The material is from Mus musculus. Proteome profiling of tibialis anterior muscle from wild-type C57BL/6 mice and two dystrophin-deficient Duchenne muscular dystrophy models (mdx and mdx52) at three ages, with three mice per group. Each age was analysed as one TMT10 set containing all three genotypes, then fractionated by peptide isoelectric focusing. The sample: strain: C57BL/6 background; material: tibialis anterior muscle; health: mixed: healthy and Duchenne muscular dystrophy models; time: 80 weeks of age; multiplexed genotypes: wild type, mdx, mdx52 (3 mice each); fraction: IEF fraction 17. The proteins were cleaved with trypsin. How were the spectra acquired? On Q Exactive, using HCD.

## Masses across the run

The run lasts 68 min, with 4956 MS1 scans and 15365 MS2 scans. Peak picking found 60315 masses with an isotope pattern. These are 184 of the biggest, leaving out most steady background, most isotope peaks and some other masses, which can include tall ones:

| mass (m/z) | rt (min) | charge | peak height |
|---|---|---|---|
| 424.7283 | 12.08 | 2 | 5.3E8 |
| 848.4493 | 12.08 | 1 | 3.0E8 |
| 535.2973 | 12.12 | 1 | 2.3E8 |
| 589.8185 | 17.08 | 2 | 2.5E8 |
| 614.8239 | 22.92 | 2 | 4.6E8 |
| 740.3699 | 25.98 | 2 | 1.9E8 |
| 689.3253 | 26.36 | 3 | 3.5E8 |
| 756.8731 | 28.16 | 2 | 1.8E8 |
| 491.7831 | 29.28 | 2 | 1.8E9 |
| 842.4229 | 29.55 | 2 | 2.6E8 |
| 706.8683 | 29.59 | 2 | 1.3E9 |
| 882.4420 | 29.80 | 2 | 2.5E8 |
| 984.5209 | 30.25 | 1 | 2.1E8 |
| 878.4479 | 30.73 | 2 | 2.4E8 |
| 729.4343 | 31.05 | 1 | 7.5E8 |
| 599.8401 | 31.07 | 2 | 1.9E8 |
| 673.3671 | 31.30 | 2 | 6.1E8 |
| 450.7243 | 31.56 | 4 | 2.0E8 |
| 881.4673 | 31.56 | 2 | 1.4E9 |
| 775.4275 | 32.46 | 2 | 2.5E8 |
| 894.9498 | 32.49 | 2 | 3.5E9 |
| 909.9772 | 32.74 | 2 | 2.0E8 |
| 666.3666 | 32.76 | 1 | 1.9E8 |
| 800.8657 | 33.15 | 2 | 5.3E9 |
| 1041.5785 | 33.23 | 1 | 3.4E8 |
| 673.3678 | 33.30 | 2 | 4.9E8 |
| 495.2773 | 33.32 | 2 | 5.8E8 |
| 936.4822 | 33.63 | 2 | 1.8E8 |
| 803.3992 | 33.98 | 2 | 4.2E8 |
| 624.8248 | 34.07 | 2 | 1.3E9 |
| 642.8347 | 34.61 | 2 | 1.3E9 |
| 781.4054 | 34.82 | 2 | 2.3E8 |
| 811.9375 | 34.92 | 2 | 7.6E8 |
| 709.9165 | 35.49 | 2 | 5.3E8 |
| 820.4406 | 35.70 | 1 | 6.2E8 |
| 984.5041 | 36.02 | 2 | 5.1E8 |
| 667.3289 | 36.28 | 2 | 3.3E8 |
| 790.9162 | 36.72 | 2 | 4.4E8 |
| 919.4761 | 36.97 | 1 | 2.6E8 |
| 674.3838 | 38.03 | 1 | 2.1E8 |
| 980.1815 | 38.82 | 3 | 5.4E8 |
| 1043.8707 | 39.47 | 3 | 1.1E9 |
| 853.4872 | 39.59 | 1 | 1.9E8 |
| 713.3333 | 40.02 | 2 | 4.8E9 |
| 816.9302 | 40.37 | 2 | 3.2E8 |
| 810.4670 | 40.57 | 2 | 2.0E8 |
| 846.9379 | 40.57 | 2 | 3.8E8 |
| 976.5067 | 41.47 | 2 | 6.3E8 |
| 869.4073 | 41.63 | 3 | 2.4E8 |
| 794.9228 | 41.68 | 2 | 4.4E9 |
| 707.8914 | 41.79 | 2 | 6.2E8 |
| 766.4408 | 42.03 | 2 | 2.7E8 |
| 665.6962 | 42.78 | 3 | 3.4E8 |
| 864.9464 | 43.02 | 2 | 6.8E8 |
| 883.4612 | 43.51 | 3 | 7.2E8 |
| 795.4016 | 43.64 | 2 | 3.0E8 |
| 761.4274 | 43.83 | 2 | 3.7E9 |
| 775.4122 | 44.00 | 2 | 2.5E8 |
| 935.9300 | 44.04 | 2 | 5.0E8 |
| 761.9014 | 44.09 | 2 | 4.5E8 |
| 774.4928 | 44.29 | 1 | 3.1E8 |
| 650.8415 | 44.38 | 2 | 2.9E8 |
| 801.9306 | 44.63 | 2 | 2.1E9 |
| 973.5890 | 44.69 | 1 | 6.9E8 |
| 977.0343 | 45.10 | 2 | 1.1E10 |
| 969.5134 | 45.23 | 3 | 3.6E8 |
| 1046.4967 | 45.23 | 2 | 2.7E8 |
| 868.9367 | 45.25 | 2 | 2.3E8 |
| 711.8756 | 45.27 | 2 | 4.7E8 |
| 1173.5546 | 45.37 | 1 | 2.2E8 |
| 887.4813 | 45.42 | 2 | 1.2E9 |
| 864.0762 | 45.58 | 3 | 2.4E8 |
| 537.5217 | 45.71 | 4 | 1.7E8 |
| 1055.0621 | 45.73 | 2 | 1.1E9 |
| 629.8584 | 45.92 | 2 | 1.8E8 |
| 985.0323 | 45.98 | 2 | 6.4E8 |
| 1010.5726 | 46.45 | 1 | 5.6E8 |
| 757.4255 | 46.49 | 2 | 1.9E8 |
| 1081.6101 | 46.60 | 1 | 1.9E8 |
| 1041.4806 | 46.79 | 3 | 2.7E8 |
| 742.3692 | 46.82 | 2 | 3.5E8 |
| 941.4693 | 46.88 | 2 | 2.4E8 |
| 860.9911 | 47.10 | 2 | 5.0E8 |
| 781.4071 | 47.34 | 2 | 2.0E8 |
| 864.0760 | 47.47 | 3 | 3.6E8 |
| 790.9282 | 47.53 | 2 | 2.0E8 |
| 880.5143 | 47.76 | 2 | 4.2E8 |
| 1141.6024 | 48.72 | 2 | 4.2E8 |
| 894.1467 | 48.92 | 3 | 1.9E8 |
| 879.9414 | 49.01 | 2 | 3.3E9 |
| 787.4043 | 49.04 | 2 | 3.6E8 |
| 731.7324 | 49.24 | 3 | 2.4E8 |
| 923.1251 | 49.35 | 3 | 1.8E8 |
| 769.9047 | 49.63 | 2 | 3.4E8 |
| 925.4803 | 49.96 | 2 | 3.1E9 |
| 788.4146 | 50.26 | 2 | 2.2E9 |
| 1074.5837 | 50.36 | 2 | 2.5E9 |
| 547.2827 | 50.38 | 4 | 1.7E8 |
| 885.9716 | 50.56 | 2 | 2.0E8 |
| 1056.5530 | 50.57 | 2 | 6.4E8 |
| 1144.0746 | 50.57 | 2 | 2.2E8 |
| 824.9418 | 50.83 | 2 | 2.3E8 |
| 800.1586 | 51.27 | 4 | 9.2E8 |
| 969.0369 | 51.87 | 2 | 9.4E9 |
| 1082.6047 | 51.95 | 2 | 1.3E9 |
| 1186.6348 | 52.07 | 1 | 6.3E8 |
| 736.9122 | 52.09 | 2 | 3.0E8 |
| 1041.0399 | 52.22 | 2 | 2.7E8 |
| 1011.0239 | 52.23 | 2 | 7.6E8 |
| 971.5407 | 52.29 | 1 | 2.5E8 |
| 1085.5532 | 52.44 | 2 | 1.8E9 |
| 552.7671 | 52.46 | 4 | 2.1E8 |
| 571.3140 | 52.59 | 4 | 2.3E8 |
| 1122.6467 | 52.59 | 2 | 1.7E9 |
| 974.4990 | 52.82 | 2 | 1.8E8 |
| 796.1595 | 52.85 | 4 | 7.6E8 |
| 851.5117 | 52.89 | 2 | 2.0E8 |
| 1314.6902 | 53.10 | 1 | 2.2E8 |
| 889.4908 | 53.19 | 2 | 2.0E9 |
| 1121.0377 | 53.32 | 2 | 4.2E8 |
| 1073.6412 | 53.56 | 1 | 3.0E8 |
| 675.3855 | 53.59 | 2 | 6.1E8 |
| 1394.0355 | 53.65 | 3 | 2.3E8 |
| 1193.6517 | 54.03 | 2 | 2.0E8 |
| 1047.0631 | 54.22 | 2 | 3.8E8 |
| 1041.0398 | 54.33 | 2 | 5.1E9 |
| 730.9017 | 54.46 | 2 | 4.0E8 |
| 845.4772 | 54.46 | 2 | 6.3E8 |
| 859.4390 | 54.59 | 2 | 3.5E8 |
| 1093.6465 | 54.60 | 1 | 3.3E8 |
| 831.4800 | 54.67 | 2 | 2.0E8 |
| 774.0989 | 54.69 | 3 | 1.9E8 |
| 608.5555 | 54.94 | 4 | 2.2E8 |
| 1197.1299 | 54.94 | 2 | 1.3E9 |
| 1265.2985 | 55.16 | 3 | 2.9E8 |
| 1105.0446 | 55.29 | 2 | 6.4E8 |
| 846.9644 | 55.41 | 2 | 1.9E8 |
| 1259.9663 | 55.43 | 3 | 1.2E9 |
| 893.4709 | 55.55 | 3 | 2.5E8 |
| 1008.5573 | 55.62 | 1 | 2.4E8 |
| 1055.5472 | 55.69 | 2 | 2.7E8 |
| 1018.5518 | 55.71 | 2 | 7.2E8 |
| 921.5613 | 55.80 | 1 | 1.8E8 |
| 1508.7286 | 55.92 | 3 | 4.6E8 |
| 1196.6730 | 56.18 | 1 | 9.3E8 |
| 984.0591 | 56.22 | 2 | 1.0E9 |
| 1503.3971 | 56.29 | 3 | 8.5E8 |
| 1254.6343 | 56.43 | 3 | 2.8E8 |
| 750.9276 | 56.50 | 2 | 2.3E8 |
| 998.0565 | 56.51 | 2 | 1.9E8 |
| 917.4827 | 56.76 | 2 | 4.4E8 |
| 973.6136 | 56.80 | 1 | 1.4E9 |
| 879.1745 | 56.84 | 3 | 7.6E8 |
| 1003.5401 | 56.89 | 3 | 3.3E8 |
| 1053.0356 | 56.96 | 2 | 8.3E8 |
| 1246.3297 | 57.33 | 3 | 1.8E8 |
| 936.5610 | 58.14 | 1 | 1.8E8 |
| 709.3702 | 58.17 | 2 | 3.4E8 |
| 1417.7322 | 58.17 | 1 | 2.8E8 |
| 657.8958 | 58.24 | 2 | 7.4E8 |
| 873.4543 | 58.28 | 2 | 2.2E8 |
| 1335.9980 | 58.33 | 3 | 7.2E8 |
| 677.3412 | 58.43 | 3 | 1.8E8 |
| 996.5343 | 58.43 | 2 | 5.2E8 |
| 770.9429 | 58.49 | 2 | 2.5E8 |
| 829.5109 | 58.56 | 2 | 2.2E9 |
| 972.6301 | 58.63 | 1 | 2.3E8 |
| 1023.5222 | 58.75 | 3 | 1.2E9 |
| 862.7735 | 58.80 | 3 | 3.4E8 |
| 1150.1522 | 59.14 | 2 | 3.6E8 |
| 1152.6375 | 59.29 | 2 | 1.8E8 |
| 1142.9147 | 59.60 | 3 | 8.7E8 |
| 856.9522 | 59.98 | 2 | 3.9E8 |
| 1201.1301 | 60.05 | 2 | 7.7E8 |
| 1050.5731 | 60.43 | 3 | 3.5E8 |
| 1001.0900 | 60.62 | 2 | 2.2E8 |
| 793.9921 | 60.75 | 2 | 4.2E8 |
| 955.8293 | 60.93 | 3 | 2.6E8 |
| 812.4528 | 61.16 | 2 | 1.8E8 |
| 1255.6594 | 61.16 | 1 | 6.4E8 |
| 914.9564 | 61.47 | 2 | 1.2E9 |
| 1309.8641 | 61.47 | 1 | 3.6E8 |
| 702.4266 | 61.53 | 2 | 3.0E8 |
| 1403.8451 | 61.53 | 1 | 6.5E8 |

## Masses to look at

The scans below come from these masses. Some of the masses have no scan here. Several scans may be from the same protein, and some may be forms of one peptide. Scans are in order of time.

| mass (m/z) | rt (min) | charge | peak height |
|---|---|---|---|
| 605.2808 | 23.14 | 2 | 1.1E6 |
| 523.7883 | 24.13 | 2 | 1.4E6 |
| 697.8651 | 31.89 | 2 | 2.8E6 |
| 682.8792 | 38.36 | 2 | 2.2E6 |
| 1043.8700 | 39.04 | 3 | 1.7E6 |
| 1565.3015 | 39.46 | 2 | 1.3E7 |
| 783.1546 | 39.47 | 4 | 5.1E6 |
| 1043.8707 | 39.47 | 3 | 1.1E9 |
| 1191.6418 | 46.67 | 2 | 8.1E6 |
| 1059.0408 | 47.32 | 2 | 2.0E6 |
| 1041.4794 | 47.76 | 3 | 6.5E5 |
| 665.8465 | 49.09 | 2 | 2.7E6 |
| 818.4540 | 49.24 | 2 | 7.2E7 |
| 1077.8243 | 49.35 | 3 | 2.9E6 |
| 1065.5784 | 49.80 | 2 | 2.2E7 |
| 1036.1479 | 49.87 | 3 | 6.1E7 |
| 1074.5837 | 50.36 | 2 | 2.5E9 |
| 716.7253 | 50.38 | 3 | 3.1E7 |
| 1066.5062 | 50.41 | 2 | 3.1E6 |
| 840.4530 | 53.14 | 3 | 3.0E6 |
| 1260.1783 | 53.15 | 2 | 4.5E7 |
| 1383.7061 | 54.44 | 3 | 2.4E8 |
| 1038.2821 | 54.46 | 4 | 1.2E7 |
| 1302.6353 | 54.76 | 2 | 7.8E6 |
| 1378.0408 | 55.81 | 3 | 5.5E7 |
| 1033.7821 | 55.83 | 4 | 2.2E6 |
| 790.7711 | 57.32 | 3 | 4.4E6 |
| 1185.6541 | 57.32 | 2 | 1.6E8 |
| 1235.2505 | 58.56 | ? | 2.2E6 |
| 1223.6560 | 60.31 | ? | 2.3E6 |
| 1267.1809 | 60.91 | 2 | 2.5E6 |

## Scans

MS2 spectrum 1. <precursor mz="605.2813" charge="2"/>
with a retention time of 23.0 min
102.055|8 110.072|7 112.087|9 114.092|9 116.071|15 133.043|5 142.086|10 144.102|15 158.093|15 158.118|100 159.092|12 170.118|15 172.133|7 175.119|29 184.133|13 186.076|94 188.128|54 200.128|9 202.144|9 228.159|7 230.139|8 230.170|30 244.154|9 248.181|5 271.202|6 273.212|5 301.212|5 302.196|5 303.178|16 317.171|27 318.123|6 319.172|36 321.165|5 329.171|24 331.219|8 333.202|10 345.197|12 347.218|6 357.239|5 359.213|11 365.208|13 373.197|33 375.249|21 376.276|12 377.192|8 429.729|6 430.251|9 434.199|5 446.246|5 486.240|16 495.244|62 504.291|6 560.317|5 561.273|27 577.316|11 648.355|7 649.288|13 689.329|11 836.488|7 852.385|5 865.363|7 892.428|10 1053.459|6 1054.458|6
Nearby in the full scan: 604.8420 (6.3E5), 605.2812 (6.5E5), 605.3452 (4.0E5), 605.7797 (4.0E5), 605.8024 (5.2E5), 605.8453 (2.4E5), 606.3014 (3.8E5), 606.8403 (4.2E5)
Assignment: (+229.16)-DTDQWC(+57.02)R
Conf.: 0.90
Fragment annotation: y1 (175.119), y4 (649.288), y6 (865.363), b1 (345.197), b2 (446.246), b3 (561.273), b4 (689.329), y1-NH3 (158.093), y2-NH3 (318.123), immonium R-NH3 (112.087), immonium C(cam) (133.043), immonium W (159.092), whole tag (230.170)
Likely co-fragmented peptide: (+229.16)-EAFAEDSGR (2+, m/z 605.80): y3 (319.172), b2 (430.251), y4 (434.199), b3 (577.316), b4 (648.355), y8 (852.385), b6 (892.428)

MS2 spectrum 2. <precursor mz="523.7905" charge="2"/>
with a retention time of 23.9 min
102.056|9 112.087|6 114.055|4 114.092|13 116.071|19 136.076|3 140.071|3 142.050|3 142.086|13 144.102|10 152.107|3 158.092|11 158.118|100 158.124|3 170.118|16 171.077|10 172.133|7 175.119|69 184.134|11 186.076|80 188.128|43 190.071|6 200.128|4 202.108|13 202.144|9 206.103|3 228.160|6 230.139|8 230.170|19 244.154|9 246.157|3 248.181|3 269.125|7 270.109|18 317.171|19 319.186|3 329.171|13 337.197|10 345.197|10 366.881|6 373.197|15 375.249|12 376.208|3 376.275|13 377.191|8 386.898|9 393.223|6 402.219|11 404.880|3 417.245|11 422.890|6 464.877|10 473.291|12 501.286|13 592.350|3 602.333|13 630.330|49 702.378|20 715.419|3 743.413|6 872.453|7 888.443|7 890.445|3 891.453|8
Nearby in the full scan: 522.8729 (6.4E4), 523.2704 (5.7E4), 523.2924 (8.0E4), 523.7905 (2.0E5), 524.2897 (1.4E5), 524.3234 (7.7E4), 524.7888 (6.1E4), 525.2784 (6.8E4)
Assignment: (+229.16)-DGVEIER
Conf.: 0.98
Fragment annotation: y1 (175.119), y3 (417.245), y6 (702.378), b1 (345.197), b2 (402.219), b3 (501.286), b4 (630.330), b5 (743.413), b6 (872.453), y1-NH3 (158.092), a3 (473.291), a4 (602.333), a5 (715.419), immonium E (102.056), immonium R-NH3 (112.087), whole tag (230.170)

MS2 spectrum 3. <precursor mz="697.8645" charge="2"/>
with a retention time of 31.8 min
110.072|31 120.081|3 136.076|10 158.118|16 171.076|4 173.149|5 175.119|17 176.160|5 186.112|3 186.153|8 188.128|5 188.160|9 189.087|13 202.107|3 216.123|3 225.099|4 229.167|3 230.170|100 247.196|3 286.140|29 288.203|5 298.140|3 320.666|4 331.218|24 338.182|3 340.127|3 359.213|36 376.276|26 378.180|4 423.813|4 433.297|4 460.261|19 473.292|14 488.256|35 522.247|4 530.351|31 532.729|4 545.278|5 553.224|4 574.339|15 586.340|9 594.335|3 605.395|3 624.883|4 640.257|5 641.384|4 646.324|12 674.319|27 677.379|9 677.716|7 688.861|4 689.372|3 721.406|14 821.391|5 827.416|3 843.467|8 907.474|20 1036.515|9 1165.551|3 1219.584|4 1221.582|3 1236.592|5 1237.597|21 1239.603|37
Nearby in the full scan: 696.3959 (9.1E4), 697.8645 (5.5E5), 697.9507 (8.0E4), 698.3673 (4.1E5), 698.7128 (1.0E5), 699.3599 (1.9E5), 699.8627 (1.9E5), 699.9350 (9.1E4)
Assignment: (+229.16)-EEGEFTD(-18.01)K(+229.16)
Conf.: 0.90
Fragment annotation: y1 (376.276), y2 (473.292), y3 (574.339), y4 (721.406), y6 (907.474), y7 (1036.515), b1 (359.213), b2 (488.256), b3 (545.278), b4 (674.319), b5 (821.391), a1 (331.218), a2 (460.261), a4 (646.324), p-H2O++ (688.861), immonium F (120.081), whole tag (230.170)

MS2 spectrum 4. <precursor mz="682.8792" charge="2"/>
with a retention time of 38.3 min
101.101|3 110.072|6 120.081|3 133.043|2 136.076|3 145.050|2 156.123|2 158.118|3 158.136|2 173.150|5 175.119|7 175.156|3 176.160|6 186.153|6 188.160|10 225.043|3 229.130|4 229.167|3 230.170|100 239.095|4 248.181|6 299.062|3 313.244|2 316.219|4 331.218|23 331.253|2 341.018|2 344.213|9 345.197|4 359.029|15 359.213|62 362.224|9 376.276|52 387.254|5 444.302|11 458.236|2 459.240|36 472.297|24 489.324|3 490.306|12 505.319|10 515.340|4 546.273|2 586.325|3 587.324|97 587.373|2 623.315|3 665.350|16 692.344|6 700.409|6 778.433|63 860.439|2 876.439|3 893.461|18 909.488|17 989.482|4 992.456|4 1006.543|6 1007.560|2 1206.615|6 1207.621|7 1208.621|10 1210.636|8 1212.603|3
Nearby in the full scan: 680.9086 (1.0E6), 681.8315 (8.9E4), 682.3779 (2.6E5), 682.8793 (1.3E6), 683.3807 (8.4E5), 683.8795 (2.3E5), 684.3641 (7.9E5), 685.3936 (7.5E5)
Assignment: (+229.16)-ELDLC(+57.02)EK(+229.16)
Conf.: 0.99
Fragment annotation: y1 (376.276), y2 (505.319), y3 (665.350), y4 (778.433), y5 (893.461), y6 (1006.543), b1 (359.213), b2 (472.297), b3 (587.324), b4 (700.409), b5 (860.439), b6 (989.482), y5-NH3 (876.439), a1 (331.218), a2 (444.302), immonium C(cam) (133.043), whole tag (230.170)

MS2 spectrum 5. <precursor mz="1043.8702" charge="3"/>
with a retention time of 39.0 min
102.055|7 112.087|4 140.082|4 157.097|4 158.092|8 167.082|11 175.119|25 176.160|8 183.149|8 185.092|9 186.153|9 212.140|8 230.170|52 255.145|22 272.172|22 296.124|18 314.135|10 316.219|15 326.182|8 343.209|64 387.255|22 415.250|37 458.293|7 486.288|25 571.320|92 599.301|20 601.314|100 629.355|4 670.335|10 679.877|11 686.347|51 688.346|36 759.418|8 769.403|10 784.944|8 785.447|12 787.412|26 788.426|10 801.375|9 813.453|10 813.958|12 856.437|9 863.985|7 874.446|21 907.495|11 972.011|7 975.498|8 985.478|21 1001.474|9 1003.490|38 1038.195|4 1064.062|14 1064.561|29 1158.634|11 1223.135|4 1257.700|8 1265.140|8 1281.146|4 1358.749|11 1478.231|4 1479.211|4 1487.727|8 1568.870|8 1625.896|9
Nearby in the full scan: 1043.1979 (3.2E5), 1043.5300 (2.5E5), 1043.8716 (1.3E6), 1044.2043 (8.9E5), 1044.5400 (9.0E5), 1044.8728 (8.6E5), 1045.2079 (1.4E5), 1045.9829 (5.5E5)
Assignment: (+229.16)-NAADSVSEPSESTGPITVK(+229.16)DDVEAPR
Conf.: 0.99
Fragment annotation: y1 (175.119), y2 (272.172), y3 (343.209), y5 (571.320), y6 (686.347), y7 (801.375), y8 (1158.634), y9 (1257.700), y9++ (629.355), y10 (1358.749), y10++ (679.877), y12++ (784.944), y13 (1625.896), y13++ (813.453), y14++ (863.985), y15++ (907.495), y16++ (972.011), y18++ (1064.062), y22++ (1265.140), b2 (415.250), b3 (486.288), b4 (601.314), b5 (688.346), b6 (787.412), b7 (874.446), b8 (1003.490), y1-NH3 (158.092), y2-NH3 (255.145), y3-NH3 (326.182), b5-H2O (670.335), b6-H2O (769.403), b7-H2O (856.437), b8-H2O (985.478), a1 (316.219), a2 (387.255), a3 (458.293), a6 (759.418), a8 (975.498), p-NH3+++ (1038.195), internal-PS-CO (157.097), internal-PS-H2O (167.082), internal-PS (185.092), internal-SEP-H2O (296.124), internal-SEP (314.135), immonium E (102.055), immonium R-NH3 (112.087), whole tag (230.170), y12++ 13C (785.447), y13++ 13C (813.958), y18++ 13C (1064.561)

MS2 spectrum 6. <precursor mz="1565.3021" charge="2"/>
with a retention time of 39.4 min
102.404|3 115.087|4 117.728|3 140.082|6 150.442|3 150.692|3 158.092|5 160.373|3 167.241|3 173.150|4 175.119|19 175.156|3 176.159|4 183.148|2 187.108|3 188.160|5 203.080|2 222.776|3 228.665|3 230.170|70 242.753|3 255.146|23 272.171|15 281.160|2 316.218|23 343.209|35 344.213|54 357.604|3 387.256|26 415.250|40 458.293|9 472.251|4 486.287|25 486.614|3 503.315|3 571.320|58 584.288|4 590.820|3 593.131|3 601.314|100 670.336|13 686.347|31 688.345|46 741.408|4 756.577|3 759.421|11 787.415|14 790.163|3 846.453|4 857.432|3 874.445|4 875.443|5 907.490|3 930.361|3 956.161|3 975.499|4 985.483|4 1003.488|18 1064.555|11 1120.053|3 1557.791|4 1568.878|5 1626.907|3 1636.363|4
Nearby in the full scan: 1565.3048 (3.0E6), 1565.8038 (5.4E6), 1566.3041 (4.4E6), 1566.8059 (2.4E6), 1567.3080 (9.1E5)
Same neutral mass as scan 5, in a different charge state and at about the same time. The peaks in common include that scan's b7, b8, y1, y2, y3, y5, y6 and y15++.
Assignment: (+229.16)-NAADSVSEPSESTGPITVK(+229.16)DDVEAPR
Conf.: 0.99
Fragment annotation: y1 (175.119), y2 (272.171), y3 (343.209), y4 (472.251), y5 (571.320), y6 (686.347), y12 (1568.878), y15++ (907.490), b1 (344.213), b2 (415.250), b3 (486.287), b4 (601.314), b5 (688.345), b6 (787.415), b7 (874.445), b8 (1003.488), y1-NH3 (158.092), y2-NH3 (255.146), b4-NH3 (584.288), b5-H2O (670.336), b8-H2O (985.483), a1 (316.218), a2 (387.256), a3 (458.293), a6 (759.421), a7 (846.453), a8 (975.499), internal-SV (187.108), whole tag (230.170), b7 13C (875.443)

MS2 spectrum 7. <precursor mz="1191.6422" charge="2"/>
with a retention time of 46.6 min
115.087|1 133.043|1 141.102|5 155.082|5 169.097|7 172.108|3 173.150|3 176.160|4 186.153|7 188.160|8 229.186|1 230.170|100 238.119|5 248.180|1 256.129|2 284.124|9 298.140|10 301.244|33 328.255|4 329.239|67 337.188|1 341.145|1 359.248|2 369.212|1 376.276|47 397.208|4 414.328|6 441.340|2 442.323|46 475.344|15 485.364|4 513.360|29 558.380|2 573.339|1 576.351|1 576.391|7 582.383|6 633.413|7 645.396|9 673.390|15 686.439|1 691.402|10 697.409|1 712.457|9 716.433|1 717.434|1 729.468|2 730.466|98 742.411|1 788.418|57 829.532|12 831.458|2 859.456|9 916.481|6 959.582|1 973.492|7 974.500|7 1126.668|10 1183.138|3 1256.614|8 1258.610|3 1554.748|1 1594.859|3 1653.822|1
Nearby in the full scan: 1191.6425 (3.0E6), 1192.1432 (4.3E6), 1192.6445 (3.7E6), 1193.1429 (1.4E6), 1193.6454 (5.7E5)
Assignment: (+229.16)-VLAC(+57.02)N(+0.98)AGGPGEPAEVPGTVK(+229.16)
Conf.: 0.99
Fragment annotation: y1 (376.276), y2 (475.344), y3 (576.391), y4 (633.413), y5 (730.466), y6 (829.532), y9 (1126.668), y15 (1594.859), b1 (329.239), b2 (442.323), b3 (513.360), b4 (673.390), b5 (788.418), b6 (859.456), b7 (916.481), b8 (973.492), b11 (1256.614), y1-NH3 (359.248), y3-H2O (558.380), y5-H2O (712.457), a1 (301.244), a2 (414.328), a3 (485.364), a4 (645.396), a6 (831.458), p-NH3++ (1183.138), internal-PA-CO (141.102), internal-GP (155.082), internal-PA (169.097), internal-PGT-H2O (238.119), internal-PGT (256.129), internal-PGE (284.124), internal-EPA (298.140), internal-GPGE (341.145), internal-PAEV (397.208), immonium C(cam) (133.043), whole tag (230.170), b8 13C (974.500)

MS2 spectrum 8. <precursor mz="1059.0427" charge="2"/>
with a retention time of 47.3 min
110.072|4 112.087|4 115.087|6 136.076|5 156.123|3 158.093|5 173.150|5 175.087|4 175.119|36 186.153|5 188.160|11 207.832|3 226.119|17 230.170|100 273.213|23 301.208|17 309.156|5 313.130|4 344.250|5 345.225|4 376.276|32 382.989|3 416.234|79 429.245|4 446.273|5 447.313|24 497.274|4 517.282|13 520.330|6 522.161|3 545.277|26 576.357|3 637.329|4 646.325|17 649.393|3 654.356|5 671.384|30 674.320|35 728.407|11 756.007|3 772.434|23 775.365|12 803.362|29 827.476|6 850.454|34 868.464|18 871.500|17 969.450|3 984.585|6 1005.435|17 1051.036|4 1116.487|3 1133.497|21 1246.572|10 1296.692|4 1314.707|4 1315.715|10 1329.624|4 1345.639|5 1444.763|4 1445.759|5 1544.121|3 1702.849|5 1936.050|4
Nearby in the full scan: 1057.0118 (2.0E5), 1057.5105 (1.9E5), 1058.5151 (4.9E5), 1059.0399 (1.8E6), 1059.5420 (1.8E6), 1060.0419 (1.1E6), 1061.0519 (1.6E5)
Assignment: (+229.16)-ADEEEW(+15.99)QIVTPQTGLR
Conf.: 0.90
Fragment annotation: y1 (175.119), y3 (345.225), y4 (446.273), y6 (671.384), y7 (772.434), y8 (871.500), y9 (984.585), y11 (1314.707), b1 (301.208), b2 (416.234), b3 (545.277), b4 (674.320), b5 (803.362), b6 (1005.435), b7 (1133.497), b8 (1246.572), b9 (1345.639), y1-NH3 (158.093), y4-NH3 (429.245), y6-NH3 (654.356), a1 (273.213), a3 (517.282), a4 (646.325), a5 (775.365), internal-PQ (226.119), internal-PQTGL (497.274), immonium R-NH3 (112.087), whole tag (230.170)

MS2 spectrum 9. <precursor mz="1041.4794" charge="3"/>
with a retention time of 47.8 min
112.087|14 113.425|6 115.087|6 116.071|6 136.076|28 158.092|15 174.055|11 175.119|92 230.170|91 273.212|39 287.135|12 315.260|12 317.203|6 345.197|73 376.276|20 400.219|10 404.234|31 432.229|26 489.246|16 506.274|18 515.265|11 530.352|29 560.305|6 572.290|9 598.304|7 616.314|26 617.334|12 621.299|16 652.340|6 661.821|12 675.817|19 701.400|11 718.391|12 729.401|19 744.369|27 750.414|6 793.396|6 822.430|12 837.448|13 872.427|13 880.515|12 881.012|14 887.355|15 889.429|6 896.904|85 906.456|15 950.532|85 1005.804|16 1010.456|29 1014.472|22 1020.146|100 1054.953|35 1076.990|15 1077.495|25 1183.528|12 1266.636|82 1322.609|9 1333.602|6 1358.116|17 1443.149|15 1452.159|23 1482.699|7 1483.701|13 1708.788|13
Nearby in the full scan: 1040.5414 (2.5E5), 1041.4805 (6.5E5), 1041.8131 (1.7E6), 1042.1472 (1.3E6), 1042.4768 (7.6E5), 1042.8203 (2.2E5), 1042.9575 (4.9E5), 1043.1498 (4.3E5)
Assignment: (+229.16)-DSM(+15.99)TLC(+57.02)W(+31.99)SRPETDGGSDISGYIIER
Conf.: 0.35
Fragment annotation: y1 (175.119), y6 (750.414), y7 (837.448), y8 (950.532), y12 (1266.636), y14 (1482.699), b1 (345.197), b2 (432.229), b5 (793.396), y1-NH3 (158.092), y2-NH3 (287.135), y3-NH3 (400.219), y19-NH3++ (1076.990), b3-CH4SO (515.265), b4-CH4SO (616.314), b5-CH4SO (729.401), b6-CH4SO (889.429), a1 (317.203), a2 (404.234), p-CH4SO+++ (1020.146), immonium R-NH3 (112.087), immonium Y (136.076), whole tag (230.170), y19-NH3++ 13C (1077.495)

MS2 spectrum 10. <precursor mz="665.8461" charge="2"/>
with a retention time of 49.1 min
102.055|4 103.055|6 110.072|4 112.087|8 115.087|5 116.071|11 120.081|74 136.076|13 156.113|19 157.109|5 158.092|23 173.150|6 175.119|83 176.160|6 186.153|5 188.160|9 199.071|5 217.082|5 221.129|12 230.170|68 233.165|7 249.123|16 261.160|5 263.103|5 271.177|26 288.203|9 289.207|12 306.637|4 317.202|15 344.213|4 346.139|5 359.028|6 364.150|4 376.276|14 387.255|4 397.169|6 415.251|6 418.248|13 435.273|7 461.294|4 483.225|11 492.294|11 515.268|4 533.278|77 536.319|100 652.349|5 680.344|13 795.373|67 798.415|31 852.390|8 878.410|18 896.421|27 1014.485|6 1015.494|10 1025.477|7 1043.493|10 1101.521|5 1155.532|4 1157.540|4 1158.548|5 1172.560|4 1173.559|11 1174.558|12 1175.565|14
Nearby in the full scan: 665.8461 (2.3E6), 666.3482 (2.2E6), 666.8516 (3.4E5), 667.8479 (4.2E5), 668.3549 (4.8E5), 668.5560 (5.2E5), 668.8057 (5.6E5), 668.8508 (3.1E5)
Assignment: (+229.16)-STDFDTFLR
Conf.: 0.99
Fragment annotation: y1 (175.119), y2 (288.203), y3 (435.273), y4 (536.319), y6 (798.415), y8 (1014.485), b1 (317.202), b2 (418.248), b3 (533.278), b4 (680.344), b5 (795.373), b6 (896.421), b7 (1043.493), y1-H2O (157.109), y1-NH3 (158.092), y2-NH3 (271.177), b3-H2O (515.268), b6-H2O (878.410), b7-H2O (1025.477), a1 (289.207), a4 (652.349), a7 (1015.494), internal-TD-H2O (199.071), internal-TD (217.082), internal-TF-CO (221.129), internal-FL-CO (233.165), internal-TF (249.123), internal-FL (261.160), internal-DF (263.103), internal-TDF-H2O (346.139), internal-TDF (364.150), immonium R-NH3 (112.087), immonium F (120.081), whole tag (230.170)

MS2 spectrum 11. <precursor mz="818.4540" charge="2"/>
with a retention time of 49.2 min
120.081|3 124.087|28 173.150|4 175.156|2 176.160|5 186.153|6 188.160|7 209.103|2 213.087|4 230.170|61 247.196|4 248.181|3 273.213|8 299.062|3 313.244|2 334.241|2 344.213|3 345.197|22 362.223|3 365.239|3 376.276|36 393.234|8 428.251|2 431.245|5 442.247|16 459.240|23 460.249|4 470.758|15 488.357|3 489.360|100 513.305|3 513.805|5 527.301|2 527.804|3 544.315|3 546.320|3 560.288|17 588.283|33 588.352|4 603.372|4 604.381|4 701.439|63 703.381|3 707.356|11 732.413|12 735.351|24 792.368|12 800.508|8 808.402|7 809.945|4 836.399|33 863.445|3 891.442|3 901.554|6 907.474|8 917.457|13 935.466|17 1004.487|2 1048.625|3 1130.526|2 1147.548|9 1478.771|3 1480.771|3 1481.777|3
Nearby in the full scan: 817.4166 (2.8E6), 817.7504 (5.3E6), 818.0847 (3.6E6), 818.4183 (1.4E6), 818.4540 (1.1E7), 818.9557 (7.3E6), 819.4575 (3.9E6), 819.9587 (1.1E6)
Assignment: (+229.16)-N(+0.98)NEFTVPDLK(+229.16)
Conf.: 0.80
Other possibilities: (+229.16)-NN(+0.98)EFTVPDLK(+229.16) 0.15
Fragment annotation, taking the likeliest candidate: y1 (376.276), y2 (489.360), y3 (604.381), y4 (701.439), y5 (800.508), y6 (901.554), y7 (1048.625), b1 (345.197), b2 (459.240), b3 (588.283), b4 (735.351), b5 (836.399), b6 (935.466), b8 (1147.548), b6-H2O (917.457), b8-NH3 (1130.526), a2 (431.245), a3 (560.288), a4 (707.356), a5 (808.402), a6 (907.474), p-NH3++ (809.945), internal-PD (213.087), immonium F (120.081), whole tag (230.170)

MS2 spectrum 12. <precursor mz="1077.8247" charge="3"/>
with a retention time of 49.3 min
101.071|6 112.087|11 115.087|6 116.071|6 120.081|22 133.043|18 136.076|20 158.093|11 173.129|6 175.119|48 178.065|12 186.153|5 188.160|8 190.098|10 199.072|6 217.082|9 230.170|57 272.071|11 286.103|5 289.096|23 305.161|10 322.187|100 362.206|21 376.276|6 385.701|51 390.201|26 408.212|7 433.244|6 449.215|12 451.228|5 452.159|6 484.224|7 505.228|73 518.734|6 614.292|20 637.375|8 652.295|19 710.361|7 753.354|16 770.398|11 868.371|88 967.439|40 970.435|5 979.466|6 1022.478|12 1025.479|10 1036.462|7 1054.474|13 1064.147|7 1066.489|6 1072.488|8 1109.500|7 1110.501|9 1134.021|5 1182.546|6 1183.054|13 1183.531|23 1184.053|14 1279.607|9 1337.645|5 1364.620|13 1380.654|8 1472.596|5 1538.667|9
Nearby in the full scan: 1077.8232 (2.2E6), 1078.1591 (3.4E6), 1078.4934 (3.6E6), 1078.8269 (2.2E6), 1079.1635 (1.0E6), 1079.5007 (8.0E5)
Assignment: (+229.16)-C(+57.02)N(+0.98)FTDVSEC(+57.02)QYTVTGLSPGDRYEFR
Conf.: 0.99
Fragment annotation: y1 (175.119), y2 (322.187), y3 (451.228), y4 (614.292), y5 (770.398), y5++ (385.701), y20++ (1182.546), b1 (390.201), b2 (505.228), b3 (652.295), b5 (868.371), b6 (967.439), b7 (1054.474), y1-NH3 (158.093), y2-NH3 (305.161), y8-NH3 (1022.478), y9-NH3 (1109.500), y11-NH3 (1279.607), y12-NH3 (1380.654), b7-H2O (1036.462), a1 (362.206), internal-TD-H2O (199.072), internal-TD (217.082), internal-C(+57.02)Q (289.096), internal-RYE (449.215), internal-C(+57.02)QY (452.159), immonium Q (101.071), immonium R-NH3 (112.087), immonium F (120.081), immonium C(cam) (133.043), immonium Y (136.076), whole tag (230.170), y9-NH3 13C (1110.501), y20++ 13C (1183.054)

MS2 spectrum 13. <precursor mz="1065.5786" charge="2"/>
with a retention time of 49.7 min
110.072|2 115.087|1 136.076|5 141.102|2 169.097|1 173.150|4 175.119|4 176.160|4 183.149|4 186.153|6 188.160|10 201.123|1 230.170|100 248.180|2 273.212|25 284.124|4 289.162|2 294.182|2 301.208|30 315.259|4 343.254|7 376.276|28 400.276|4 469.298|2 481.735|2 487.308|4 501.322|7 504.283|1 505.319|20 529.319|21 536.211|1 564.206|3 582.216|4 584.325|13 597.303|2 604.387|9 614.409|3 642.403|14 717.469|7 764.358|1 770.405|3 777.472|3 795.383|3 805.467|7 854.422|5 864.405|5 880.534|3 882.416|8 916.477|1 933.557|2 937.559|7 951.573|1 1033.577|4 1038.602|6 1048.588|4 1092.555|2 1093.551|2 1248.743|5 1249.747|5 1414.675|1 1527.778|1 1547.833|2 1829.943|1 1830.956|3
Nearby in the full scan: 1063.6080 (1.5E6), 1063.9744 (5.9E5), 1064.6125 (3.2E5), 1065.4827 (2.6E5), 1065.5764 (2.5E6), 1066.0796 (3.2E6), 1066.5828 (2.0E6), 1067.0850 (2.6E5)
Assignment: (+229.16)-APADD(-18.01)GGSPITGYLVEK(+229.16)
Conf.: 0.80
Other possibilities: (+229.16)-APADDGGS(-18.01)PITGYLVEK(+229.16) 0.05
Fragment annotation, taking the likeliest candidate: y1 (376.276), y2 (505.319), y3 (604.387), y4 (717.469), y5 (880.534), y6 (937.559), y7 (1038.602), y9 (1248.743), y16 (1829.943), b1 (301.208), b3 (469.298), b4 (584.325), b7 (795.383), b8 (882.416), b10 (1092.555), y2-H2O (487.308), b8-H2O (864.405), a1 (273.212), a8 (854.422), internal-PA-CO (141.102), internal-PA (169.097), internal-PAD (284.124), immonium Y (136.076), whole tag (230.170), b10 13C (1093.551), y9 13C (1249.747)

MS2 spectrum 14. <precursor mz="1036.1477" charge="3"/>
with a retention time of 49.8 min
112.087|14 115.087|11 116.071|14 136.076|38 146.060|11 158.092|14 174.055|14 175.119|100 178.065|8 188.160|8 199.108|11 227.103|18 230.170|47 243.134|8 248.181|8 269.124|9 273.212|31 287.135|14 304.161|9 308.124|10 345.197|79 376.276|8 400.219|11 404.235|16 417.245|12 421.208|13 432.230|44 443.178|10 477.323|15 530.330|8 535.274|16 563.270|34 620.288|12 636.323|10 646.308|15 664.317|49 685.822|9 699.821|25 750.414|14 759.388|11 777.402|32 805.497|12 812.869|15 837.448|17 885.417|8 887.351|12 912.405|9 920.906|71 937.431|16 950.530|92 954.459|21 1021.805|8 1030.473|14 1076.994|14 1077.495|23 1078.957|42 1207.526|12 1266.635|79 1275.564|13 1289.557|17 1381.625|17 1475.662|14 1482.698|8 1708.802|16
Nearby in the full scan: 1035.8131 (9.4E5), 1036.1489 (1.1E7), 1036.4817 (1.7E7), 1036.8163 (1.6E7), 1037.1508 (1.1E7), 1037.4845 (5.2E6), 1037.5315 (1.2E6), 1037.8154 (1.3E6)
Assignment: (+229.16)-DSMTLC(+57.02)W(+31.99)SRPETDGGSDISGYIIER
Conf.: 0.85
Fragment annotation: y1 (175.119), y2 (304.161), y3 (417.245), y4 (530.330), y6 (750.414), y7 (837.448), y8 (950.530), y12 (1266.635), y14 (1482.698), y16 (1708.802), y24++ (1381.625), b1 (345.197), b2 (432.230), b3 (563.270), b4 (664.317), b5 (777.402), b6 (937.431), b9++ (699.821), b11++ (812.869), b13++ (920.906), b17++ (1078.957), b20++ (1207.526), y1-NH3 (158.092), y2-NH3 (287.135), y3-NH3 (400.219), y19-NH3++ (1076.994), b4-H2O (646.308), b5-H2O (759.388), a2 (404.235), a3 (535.274), a4 (636.323), p-NH3+++ (1030.473), internal-PE-CO (199.108), internal-PE (227.103), internal-IE (243.134), internal-SGY (308.124), internal-ISGY (421.208), internal-PETD (443.178), immonium R-NH3 (112.087), immonium Y (136.076), whole tag (230.170), y19-NH3++ 13C (1077.495)

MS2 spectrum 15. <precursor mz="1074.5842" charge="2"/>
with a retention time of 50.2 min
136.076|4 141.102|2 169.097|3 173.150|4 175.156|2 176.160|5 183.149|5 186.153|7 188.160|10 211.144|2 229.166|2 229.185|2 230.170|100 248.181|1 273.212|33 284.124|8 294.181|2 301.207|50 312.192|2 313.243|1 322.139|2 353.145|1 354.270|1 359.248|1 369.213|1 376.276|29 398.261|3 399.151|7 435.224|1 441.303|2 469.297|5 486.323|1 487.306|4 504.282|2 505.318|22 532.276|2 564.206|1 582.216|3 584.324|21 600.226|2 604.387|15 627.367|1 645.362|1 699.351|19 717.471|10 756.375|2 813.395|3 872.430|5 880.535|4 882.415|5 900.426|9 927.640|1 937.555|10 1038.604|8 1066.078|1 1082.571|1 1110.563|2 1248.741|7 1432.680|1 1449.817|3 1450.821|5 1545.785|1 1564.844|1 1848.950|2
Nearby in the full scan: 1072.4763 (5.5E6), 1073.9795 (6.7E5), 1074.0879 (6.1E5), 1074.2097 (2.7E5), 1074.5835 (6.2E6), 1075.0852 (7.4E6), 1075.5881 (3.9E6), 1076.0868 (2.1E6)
Assignment: (+229.16)-APADDGGSPITGYLVEK(+229.16)
Conf.: 0.99
Fragment annotation: y1 (376.276), y2 (505.318), y3 (604.387), y4 (717.471), y5 (880.535), y6 (937.555), y7 (1038.604), y9 (1248.741), y12 (1449.817), y13 (1564.844), b1 (301.207), b2 (398.261), b3 (469.297), b4 (584.324), b5 (699.351), b6 (756.375), b7 (813.395), b8 (900.426), b10 (1110.563), y1-NH3 (359.248), y2-H2O (487.306), b8-H2O (882.415), a1 (273.212), a3 (441.303), a8 (872.430), a10 (1082.571), p-NH3++ (1066.078), internal-PA-CO (141.102), internal-PA (169.097), internal-PI-CO (183.149), internal-PI (211.144), internal-PAD (284.124), internal-PIT-H2O (294.181), internal-PIT (312.192), internal-TGY (322.139), internal-PITG (369.213), internal-PADD (399.151), internal-ITGY (435.224), internal-PITGY (532.276), internal-PITGYL (645.362), immonium Y (136.076), whole tag (230.170)

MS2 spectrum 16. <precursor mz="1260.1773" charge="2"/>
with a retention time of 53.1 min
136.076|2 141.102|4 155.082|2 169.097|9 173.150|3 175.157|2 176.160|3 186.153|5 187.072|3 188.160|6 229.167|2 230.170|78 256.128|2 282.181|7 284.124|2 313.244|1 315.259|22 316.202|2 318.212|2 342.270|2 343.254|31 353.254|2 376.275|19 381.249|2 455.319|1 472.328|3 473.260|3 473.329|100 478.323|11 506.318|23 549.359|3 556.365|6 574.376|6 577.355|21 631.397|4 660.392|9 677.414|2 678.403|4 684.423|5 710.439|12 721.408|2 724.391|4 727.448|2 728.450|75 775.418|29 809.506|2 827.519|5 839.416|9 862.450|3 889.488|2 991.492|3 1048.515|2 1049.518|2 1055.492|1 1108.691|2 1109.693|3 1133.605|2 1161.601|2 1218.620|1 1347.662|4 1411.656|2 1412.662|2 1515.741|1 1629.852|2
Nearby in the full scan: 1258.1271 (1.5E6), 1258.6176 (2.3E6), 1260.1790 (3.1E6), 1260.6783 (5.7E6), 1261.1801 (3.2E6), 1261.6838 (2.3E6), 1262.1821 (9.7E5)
Assignment: (+229.16)-IYAM(+15.99)N(+0.98)SEGLGEPALVPGTPK(+229.16)
Conf.: 0.99
Fragment annotation: y1 (376.275), y2 (473.329), y3 (574.376), y4 (631.397), y5 (728.450), y6 (827.519), y9 (1108.691), b1 (343.254), b2 (506.318), b3 (577.355), b4 (724.391), b5 (839.416), b7 (1055.492), b11 (1411.656), y2-H2O (455.319), y3-H2O (556.365), y5-H2O (710.439), y6-H2O (809.506), y16-H2O++ (889.488), b4-CH4SO (660.392), b5-CH4SO (775.418), b6-CH4SO (862.450), b7-CH4SO (991.492), b8-CH4SO (1048.515), b9-CH4SO (1161.601), b10-CH4SO (1218.620), b11-CH4SO (1347.662), a1 (315.259), a2 (478.323), a3 (549.359), internal-PA-CO (141.102), internal-PG (155.082), internal-PA (169.097), internal-EG (187.072), internal-PGT (256.128), internal-PAL (282.181), internal-GEP (284.124), internal-PALV (381.249), immonium Y (136.076), whole tag (230.170), b8-CH4SO 13C (1049.518), b11 13C (1412.662)

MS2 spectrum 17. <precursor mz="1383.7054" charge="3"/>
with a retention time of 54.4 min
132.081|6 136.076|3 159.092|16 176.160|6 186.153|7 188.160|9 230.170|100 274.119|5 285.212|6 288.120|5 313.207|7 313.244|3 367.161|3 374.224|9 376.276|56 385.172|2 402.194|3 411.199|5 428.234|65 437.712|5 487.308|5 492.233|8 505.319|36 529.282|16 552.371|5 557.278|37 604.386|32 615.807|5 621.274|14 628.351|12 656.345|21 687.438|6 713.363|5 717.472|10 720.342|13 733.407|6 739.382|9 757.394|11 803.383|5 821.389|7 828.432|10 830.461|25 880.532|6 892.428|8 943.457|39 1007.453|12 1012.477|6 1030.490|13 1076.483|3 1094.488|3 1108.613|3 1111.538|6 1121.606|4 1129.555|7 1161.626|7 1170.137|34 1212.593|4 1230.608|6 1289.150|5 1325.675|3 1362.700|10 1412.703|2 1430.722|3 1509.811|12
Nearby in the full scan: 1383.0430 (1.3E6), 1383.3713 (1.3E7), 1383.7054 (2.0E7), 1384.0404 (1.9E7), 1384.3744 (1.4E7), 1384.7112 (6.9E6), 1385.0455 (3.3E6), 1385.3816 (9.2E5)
Assignment: (+229.16)-M(+15.99)DEVTADSVTLSWEPPK(+229.16)YDGGSSINNYIVEK(+229.16) via the M+1 peak
Conf.: 0.99
Fragment annotation: y1 (376.276), y2 (505.319), y3 (604.386), y4 (717.472), y5 (880.532), y7 (1108.613), y12 (1509.811), y16++ (1121.606), y17++ (1170.137), b2 (492.233), b3 (621.274), b4 (720.342), b5 (821.389), b6 (892.428), b7 (1007.453), b8 (1094.488), y2-H2O (487.308), y17-NH3++ (1161.626), y20-NH3++ (1362.700), b2-CH4SO (428.234), b3-CH4SO (557.278), b4-CH4SO (656.345), b5-CH4SO (757.394), b5-H2O (803.383), b6-CH4SO (828.432), b7-CH4SO (943.457), b8-CH4SO (1030.490), b8-H2O (1076.483), b9-CH4SO (1129.555), b10-CH4SO (1230.608), b12-CH4SO (1430.722), internal-TAD (288.120), internal-PPK(+229.16) (552.371), internal-PK(+229.16)YD (733.407), internal-PPK(+229.16)YD (830.461), immonium Y (136.076), immonium W (159.092), whole tag (230.170)

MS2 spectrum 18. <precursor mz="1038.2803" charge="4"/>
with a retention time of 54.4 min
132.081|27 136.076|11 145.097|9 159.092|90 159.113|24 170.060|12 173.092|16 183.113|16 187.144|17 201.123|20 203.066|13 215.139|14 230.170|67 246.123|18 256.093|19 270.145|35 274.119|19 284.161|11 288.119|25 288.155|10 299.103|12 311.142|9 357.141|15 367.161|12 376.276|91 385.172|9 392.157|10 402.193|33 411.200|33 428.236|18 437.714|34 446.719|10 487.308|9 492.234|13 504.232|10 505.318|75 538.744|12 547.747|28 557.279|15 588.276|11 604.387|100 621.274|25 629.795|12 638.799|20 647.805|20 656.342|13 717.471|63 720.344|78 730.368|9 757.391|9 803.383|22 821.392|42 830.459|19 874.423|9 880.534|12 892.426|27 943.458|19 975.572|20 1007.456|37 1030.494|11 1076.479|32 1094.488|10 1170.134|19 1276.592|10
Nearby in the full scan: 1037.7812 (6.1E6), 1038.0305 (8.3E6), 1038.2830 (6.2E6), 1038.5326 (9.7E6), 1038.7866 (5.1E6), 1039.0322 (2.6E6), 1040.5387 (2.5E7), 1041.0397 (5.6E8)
Assignment: (+229.16)-M(+15.99)DEVTADSVTLSWEPPK(+229.16)YDGGSSINNYIVEK(+229.16) via the M+2 peak
Conf.: 0.85
Fragment annotation: y1 (376.276), y2 (505.318), y3 (604.387), y4 (717.471), y5 (880.534), y17++ (1170.134), b2 (492.234), b3 (621.274), b4 (720.344), b5 (821.392), b6 (892.426), b7 (1007.456), b8 (1094.488), y2-H2O (487.308), b2-CH4SO (428.236), b3-CH4SO (557.279), b4-CH4SO (656.342), b5-CH4SO (757.391), b5-H2O (803.383), b6-H2O (874.423), b7-CH4SO (943.458), b8-CH4SO (1030.494), b8-H2O (1076.479), b10-H2O (1276.592), internal-TA-CO (145.097), internal-TA (173.092), internal-VT-H2O (183.113), internal-TL-CO (187.144), internal-VT (201.123), internal-DS (203.066), internal-TL (215.139), internal-SW-CO (246.123), internal-SVT-H2O (270.145), internal-SW (274.119), internal-TAD (288.119), internal-SVT (288.155), internal-NNY (392.157), internal-PPK(+229.16)YD (830.459), immonium Y (136.076), immonium W (159.092), whole tag (230.170)

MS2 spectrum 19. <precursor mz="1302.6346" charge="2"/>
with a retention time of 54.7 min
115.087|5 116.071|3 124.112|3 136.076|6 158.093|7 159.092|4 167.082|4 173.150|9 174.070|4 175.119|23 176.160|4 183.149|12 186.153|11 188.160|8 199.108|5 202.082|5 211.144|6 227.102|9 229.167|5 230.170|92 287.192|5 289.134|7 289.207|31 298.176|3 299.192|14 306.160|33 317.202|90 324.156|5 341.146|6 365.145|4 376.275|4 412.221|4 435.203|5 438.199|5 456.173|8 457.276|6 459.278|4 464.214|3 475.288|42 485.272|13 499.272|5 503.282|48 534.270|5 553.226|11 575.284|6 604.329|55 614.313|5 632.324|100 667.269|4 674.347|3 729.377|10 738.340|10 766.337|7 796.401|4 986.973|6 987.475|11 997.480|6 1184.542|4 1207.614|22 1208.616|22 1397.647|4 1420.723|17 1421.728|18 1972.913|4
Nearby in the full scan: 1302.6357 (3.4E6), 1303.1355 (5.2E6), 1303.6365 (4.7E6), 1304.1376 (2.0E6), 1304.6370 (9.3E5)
Assignment: (+229.16)-SWEPPENDGGVPISNYVVEMR
Conf.: 0.99
Fragment annotation: y1 (175.119), y2 (306.160), y3 (435.203), y4 (534.270), y6 (796.401), y8 (997.480), y10 (1207.614), y13 (1420.723), y18++ (986.973), b1 (317.202), b2 (503.282), b3 (632.324), b4 (729.377), b8 (1184.542), b11 (1397.647), y1-NH3 (158.093), y2-NH3 (289.134), b2-H2O (485.272), b3-H2O (614.313), a1 (289.207), a2 (475.288), a3 (604.329), internal-PI-CO (183.149), internal-EP-CO (199.108), internal-SN (202.082), internal-PI (211.144), internal-EP (227.102), internal-PIS (298.176), internal-EPP (324.156), internal-PEN (341.146), internal-SNY (365.145), internal-PISN (412.221), internal-PPEN (438.199), internal-PEND (456.173), internal-SNYV (464.214), internal-PPEND (553.226), internal-PISNY (575.284), internal-PISNYV (674.347), immonium Y (136.076), immonium W (159.092), whole tag (230.170), y18++ 13C (987.475), y10 13C (1208.616), y13 13C (1421.728)

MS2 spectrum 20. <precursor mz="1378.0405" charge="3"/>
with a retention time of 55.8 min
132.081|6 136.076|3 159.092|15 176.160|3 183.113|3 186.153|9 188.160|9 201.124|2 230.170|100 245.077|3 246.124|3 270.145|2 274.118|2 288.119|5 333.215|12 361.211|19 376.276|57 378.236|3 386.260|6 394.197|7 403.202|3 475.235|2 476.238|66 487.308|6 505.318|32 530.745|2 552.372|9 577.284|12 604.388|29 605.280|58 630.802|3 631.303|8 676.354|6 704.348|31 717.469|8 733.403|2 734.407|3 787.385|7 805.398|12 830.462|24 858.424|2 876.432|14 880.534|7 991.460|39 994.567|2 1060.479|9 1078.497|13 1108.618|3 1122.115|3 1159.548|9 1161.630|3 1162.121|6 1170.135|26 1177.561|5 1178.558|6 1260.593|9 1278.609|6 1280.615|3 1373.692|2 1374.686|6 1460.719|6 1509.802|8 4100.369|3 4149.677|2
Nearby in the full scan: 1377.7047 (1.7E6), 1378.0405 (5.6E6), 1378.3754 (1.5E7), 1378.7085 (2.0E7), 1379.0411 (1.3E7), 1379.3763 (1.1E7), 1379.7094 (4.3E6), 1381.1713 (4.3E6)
Assignment: (+229.16)-MDEVTADSVTLSWEPPK(+229.16)YDGGSSINNYIVEK(+229.16)
Conf.: 0.99
Fragment annotation: y1 (376.276), y2 (505.318), y3 (604.388), y4 (717.469), y5 (880.534), y6 (994.567), y7 (1108.618), y12 (1509.802), y17++ (1170.135), b1 (361.211), b2 (476.238), b3 (605.280), b4 (704.348), b5 (805.398), b6 (876.432), b7 (991.460), b8 (1078.497), b9 (1177.561), b10 (1278.609), y2-H2O (487.308), y17-NH3++ (1161.630), b5-H2O (787.385), b6-H2O (858.424), b8-H2O (1060.479), b9-H2O (1159.548), b10-H2O (1260.593), b11-H2O (1373.692), b12-H2O (1460.719), a1 (333.215), a3 (577.284), a4 (676.354), internal-VT-H2O (183.113), internal-VT (201.124), internal-DE (245.077), internal-SW-CO (246.124), internal-SW (274.118), internal-TAD (288.119), internal-PPK(+229.16) (552.372), internal-PPK(+229.16)YD (830.462), immonium Y (136.076), immonium W (159.092), whole tag (230.170), b9 13C (1178.558)

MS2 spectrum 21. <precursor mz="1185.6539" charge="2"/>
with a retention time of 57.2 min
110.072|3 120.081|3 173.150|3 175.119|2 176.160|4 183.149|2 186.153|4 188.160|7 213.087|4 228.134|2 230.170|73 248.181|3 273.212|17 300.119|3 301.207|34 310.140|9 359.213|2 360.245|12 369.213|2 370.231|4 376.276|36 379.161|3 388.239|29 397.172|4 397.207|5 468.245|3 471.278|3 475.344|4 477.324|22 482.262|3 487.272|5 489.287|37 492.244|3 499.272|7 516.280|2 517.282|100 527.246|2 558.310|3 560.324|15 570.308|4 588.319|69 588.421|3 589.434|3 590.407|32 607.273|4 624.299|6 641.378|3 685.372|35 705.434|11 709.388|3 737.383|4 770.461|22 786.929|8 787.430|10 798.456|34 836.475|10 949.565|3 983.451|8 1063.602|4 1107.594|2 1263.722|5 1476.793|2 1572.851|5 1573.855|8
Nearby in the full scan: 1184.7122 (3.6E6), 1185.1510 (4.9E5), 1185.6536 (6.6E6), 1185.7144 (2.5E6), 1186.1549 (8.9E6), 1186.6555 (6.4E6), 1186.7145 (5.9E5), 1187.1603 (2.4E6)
Assignment: (+229.16)-ASEAPLPPDSLNIMDITK(+229.16)
Conf.: 0.99
Fragment annotation: y1 (376.276), y2 (477.324), y3 (590.407), y4 (705.434), y5 (836.475), y6 (949.565), y7 (1063.602), y9 (1263.722), y12 (1572.851), y12++ (786.929), b1 (301.207), b2 (388.239), b3 (517.282), b4 (588.319), b5 (685.372), b6 (798.456), b9 (1107.594), b2-H2O (370.231), b3-H2O (499.272), b4-H2O (570.308), a1 (273.212), a2 (360.245), a3 (489.287), a4 (560.324), a6 (770.461), internal-PD (213.087), internal-LN (228.134), internal-PDS (300.119), internal-PPD (310.140), internal-PPDS (397.172), internal-PDSLN (527.246), internal-PPDSLN (624.299), whole tag (230.170), y12++ 13C (787.430), y12 13C (1573.855)

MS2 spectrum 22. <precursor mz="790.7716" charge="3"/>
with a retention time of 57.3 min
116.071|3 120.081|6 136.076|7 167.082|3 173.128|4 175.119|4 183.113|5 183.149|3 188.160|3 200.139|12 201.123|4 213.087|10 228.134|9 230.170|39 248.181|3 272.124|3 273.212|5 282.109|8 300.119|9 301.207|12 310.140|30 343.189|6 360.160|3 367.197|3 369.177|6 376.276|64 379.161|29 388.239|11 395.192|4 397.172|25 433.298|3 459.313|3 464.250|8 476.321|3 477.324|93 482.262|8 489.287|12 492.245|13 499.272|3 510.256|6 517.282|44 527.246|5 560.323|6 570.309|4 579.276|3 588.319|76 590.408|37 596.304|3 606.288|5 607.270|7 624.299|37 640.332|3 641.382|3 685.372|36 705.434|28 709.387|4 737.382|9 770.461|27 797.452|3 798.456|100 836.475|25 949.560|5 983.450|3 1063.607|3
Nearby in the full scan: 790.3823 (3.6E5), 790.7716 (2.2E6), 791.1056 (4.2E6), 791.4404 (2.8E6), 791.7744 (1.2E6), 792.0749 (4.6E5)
Same neutral mass as scan 21, in a different charge state and at about the same time. Recurring here: that scan's b6, y1, y2, y3, y4, y5, y6 and y7.
Assignment: (+229.16)-ASEAPLPPDSLNIMDITK(+229.16)
Conf.: 0.99
Fragment annotation: y1 (376.276), y2 (477.324), y3 (590.408), y4 (705.434), y5 (836.475), y6 (949.560), y7 (1063.607), b1 (301.207), b2 (388.239), b3 (517.282), b4 (588.319), b5 (685.372), b6 (798.456), y2-H2O (459.313), b3-H2O (499.272), b4-H2O (570.309), a1 (273.212), a3 (489.287), a4 (560.323), a6 (770.461), internal-SL-CO (173.128), internal-SL-H2O (183.113), internal-LN-CO (200.139), internal-SL (201.123), internal-PD (213.087), internal-LN (228.134), internal-PDS-H2O (282.109), internal-PDS (300.119), internal-PPD (310.140), internal-IMD (360.160), internal-PPDS (397.172), internal-PPDSL (510.256), internal-PDSLN (527.246), internal-PPDSLN (624.299), internal-PDSLNI (640.332), whole tag (230.170)

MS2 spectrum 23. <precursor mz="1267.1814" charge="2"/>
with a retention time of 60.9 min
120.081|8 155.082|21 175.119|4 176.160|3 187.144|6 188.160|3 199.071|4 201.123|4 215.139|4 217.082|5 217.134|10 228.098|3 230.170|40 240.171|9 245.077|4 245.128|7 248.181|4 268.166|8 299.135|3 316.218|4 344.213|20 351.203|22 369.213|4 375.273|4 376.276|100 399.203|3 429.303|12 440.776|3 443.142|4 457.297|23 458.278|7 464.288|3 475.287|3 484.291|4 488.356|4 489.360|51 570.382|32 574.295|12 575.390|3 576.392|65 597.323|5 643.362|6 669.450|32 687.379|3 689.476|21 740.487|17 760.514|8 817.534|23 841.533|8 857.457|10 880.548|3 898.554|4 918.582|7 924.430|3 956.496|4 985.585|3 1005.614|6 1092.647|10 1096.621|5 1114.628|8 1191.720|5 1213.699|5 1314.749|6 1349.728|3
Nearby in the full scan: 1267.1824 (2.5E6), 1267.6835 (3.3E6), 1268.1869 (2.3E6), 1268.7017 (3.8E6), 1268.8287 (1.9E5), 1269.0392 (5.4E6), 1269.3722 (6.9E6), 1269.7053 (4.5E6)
Assignment: (+229.16)-K(+100.02)GQVDLVDTMAFLVIPNSTR
Conf.: 0.40
Fragment annotation: y1 (175.119), y5 (574.295), y6 (687.379), y12 (1349.728), b1 (458.278), b3 (643.362), b5 (857.457), immonium F (120.081), whole tag (230.170)

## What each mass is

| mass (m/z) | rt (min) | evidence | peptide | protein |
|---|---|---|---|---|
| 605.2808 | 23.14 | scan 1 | (+229.16)-DTDQWC(+57.02)R | Ttn |
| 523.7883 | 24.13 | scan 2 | (+229.16)-DGVEIER | Ttn |
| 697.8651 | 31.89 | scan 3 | (+229.16)-EEGEFTD(-18.01)K(+229.16) | Ttn |
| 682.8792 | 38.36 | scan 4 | (+229.16)-ELDLC(+57.02)EK(+229.16) | Ttn |
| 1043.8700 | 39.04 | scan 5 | (+229.16)-NAADSVSEPSESTGPITVK(+229.16)DDVEAPR | Ttn |
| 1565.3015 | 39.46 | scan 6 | (+229.16)-NAADSVSEPSESTGPITVK(+229.16)DDVEAPR | Ttn |
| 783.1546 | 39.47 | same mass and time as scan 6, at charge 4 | (+229.16)-NAADSVSEPSESTGPITVK(+229.16)DDVEAPR | Ttn |
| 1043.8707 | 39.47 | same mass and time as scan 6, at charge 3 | (+229.16)-NAADSVSEPSESTGPITVK(+229.16)DDVEAPR | Ttn |
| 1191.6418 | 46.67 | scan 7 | (+229.16)-VLAC(+57.02)N(+0.98)AGGPGEPAEVPGTVK(+229.16) | Ttn |
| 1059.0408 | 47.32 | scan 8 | (+229.16)-ADEEEW(+15.99)QIVTPQTGLR | Ttn |
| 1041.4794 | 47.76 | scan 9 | (+229.16)-DSM(+15.99)TLC(+57.02)W(+31.99)SRPETDGGSDISGYIIER (only a guess) | Ttn, if the peptide is right |
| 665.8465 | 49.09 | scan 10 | (+229.16)-STDFDTFLR | Ttn |
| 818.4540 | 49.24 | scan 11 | (+229.16)-N(+0.98)NEFTVPDLK(+229.16) (site uncertain) | Ttn |
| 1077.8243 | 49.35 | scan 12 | (+229.16)-C(+57.02)N(+0.98)FTDVSEC(+57.02)QYTVTGLSPGDRYEFR | Ttn |
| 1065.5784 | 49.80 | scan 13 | (+229.16)-APADD(-18.01)GGSPITGYLVEK(+229.16) (site uncertain) | Ttn |
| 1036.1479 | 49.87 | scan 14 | (+229.16)-DSMTLC(+57.02)W(+31.99)SRPETDGGSDISGYIIER | Ttn |
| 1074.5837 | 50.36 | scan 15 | (+229.16)-APADDGGSPITGYLVEK(+229.16) | Ttn |
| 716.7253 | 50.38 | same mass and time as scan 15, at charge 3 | (+229.16)-APADDGGSPITGYLVEK(+229.16) | Ttn |
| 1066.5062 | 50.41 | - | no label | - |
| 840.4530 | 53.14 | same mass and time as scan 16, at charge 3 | (+229.16)-IYAM(+15.99)N(+0.98)SEGLGEPALVPGTPK(+229.16) | Ttn |
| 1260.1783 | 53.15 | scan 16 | (+229.16)-IYAM(+15.99)N(+0.98)SEGLGEPALVPGTPK(+229.16) | Ttn |
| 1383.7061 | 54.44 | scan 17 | (+229.16)-M(+15.99)DEVTADSVTLSWEPPK(+229.16)YDGGSSINNYIVEK(+229.16) via the M+1 peak | Ttn |
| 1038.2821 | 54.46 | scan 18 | (+229.16)-M(+15.99)DEVTADSVTLSWEPPK(+229.16)YDGGSSINNYIVEK(+229.16) via the M+2 peak | Ttn |
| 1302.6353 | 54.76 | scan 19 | (+229.16)-SWEPPENDGGVPISNYVVEMR | Ttn |
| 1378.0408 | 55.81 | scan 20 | (+229.16)-MDEVTADSVTLSWEPPK(+229.16)YDGGSSINNYIVEK(+229.16) | Ttn |
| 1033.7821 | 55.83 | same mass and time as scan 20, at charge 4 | (+229.16)-MDEVTADSVTLSWEPPK(+229.16)YDGGSSINNYIVEK(+229.16) | Ttn |
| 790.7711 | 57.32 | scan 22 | (+229.16)-ASEAPLPPDSLNIMDITK(+229.16) | Ttn |
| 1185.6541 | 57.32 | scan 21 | (+229.16)-ASEAPLPPDSLNIMDITK(+229.16) | Ttn |
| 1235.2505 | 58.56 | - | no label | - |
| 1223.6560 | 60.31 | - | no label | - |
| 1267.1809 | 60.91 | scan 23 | (+229.16)-K(+100.02)GQVDLVDTMAFLVIPNSTR (only a guess) | Ttn, if the peptide is right |

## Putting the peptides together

- Scans 1, 2, 3, 4, 5, 6, 7, 8, 10, 11, 12, 13, 14, 15, 16, 17, 18, 19, 20, 21 and 22: 16 peptides of Titin (Ttn, A2ASS6). These scans cover residues 21299-21315, 21533-21541, 22750-22767, 22968-22988, 23620-23639, 24039-24069, 25750-25765, 25850-25857, 27552-27577, 27786-27810, 29692-29716, 29784-29790, 30876-30882, 31173-31179, 31188-31197 and 31896-31915 of its 35213 residues. Scans 9 and 23 may belong here too.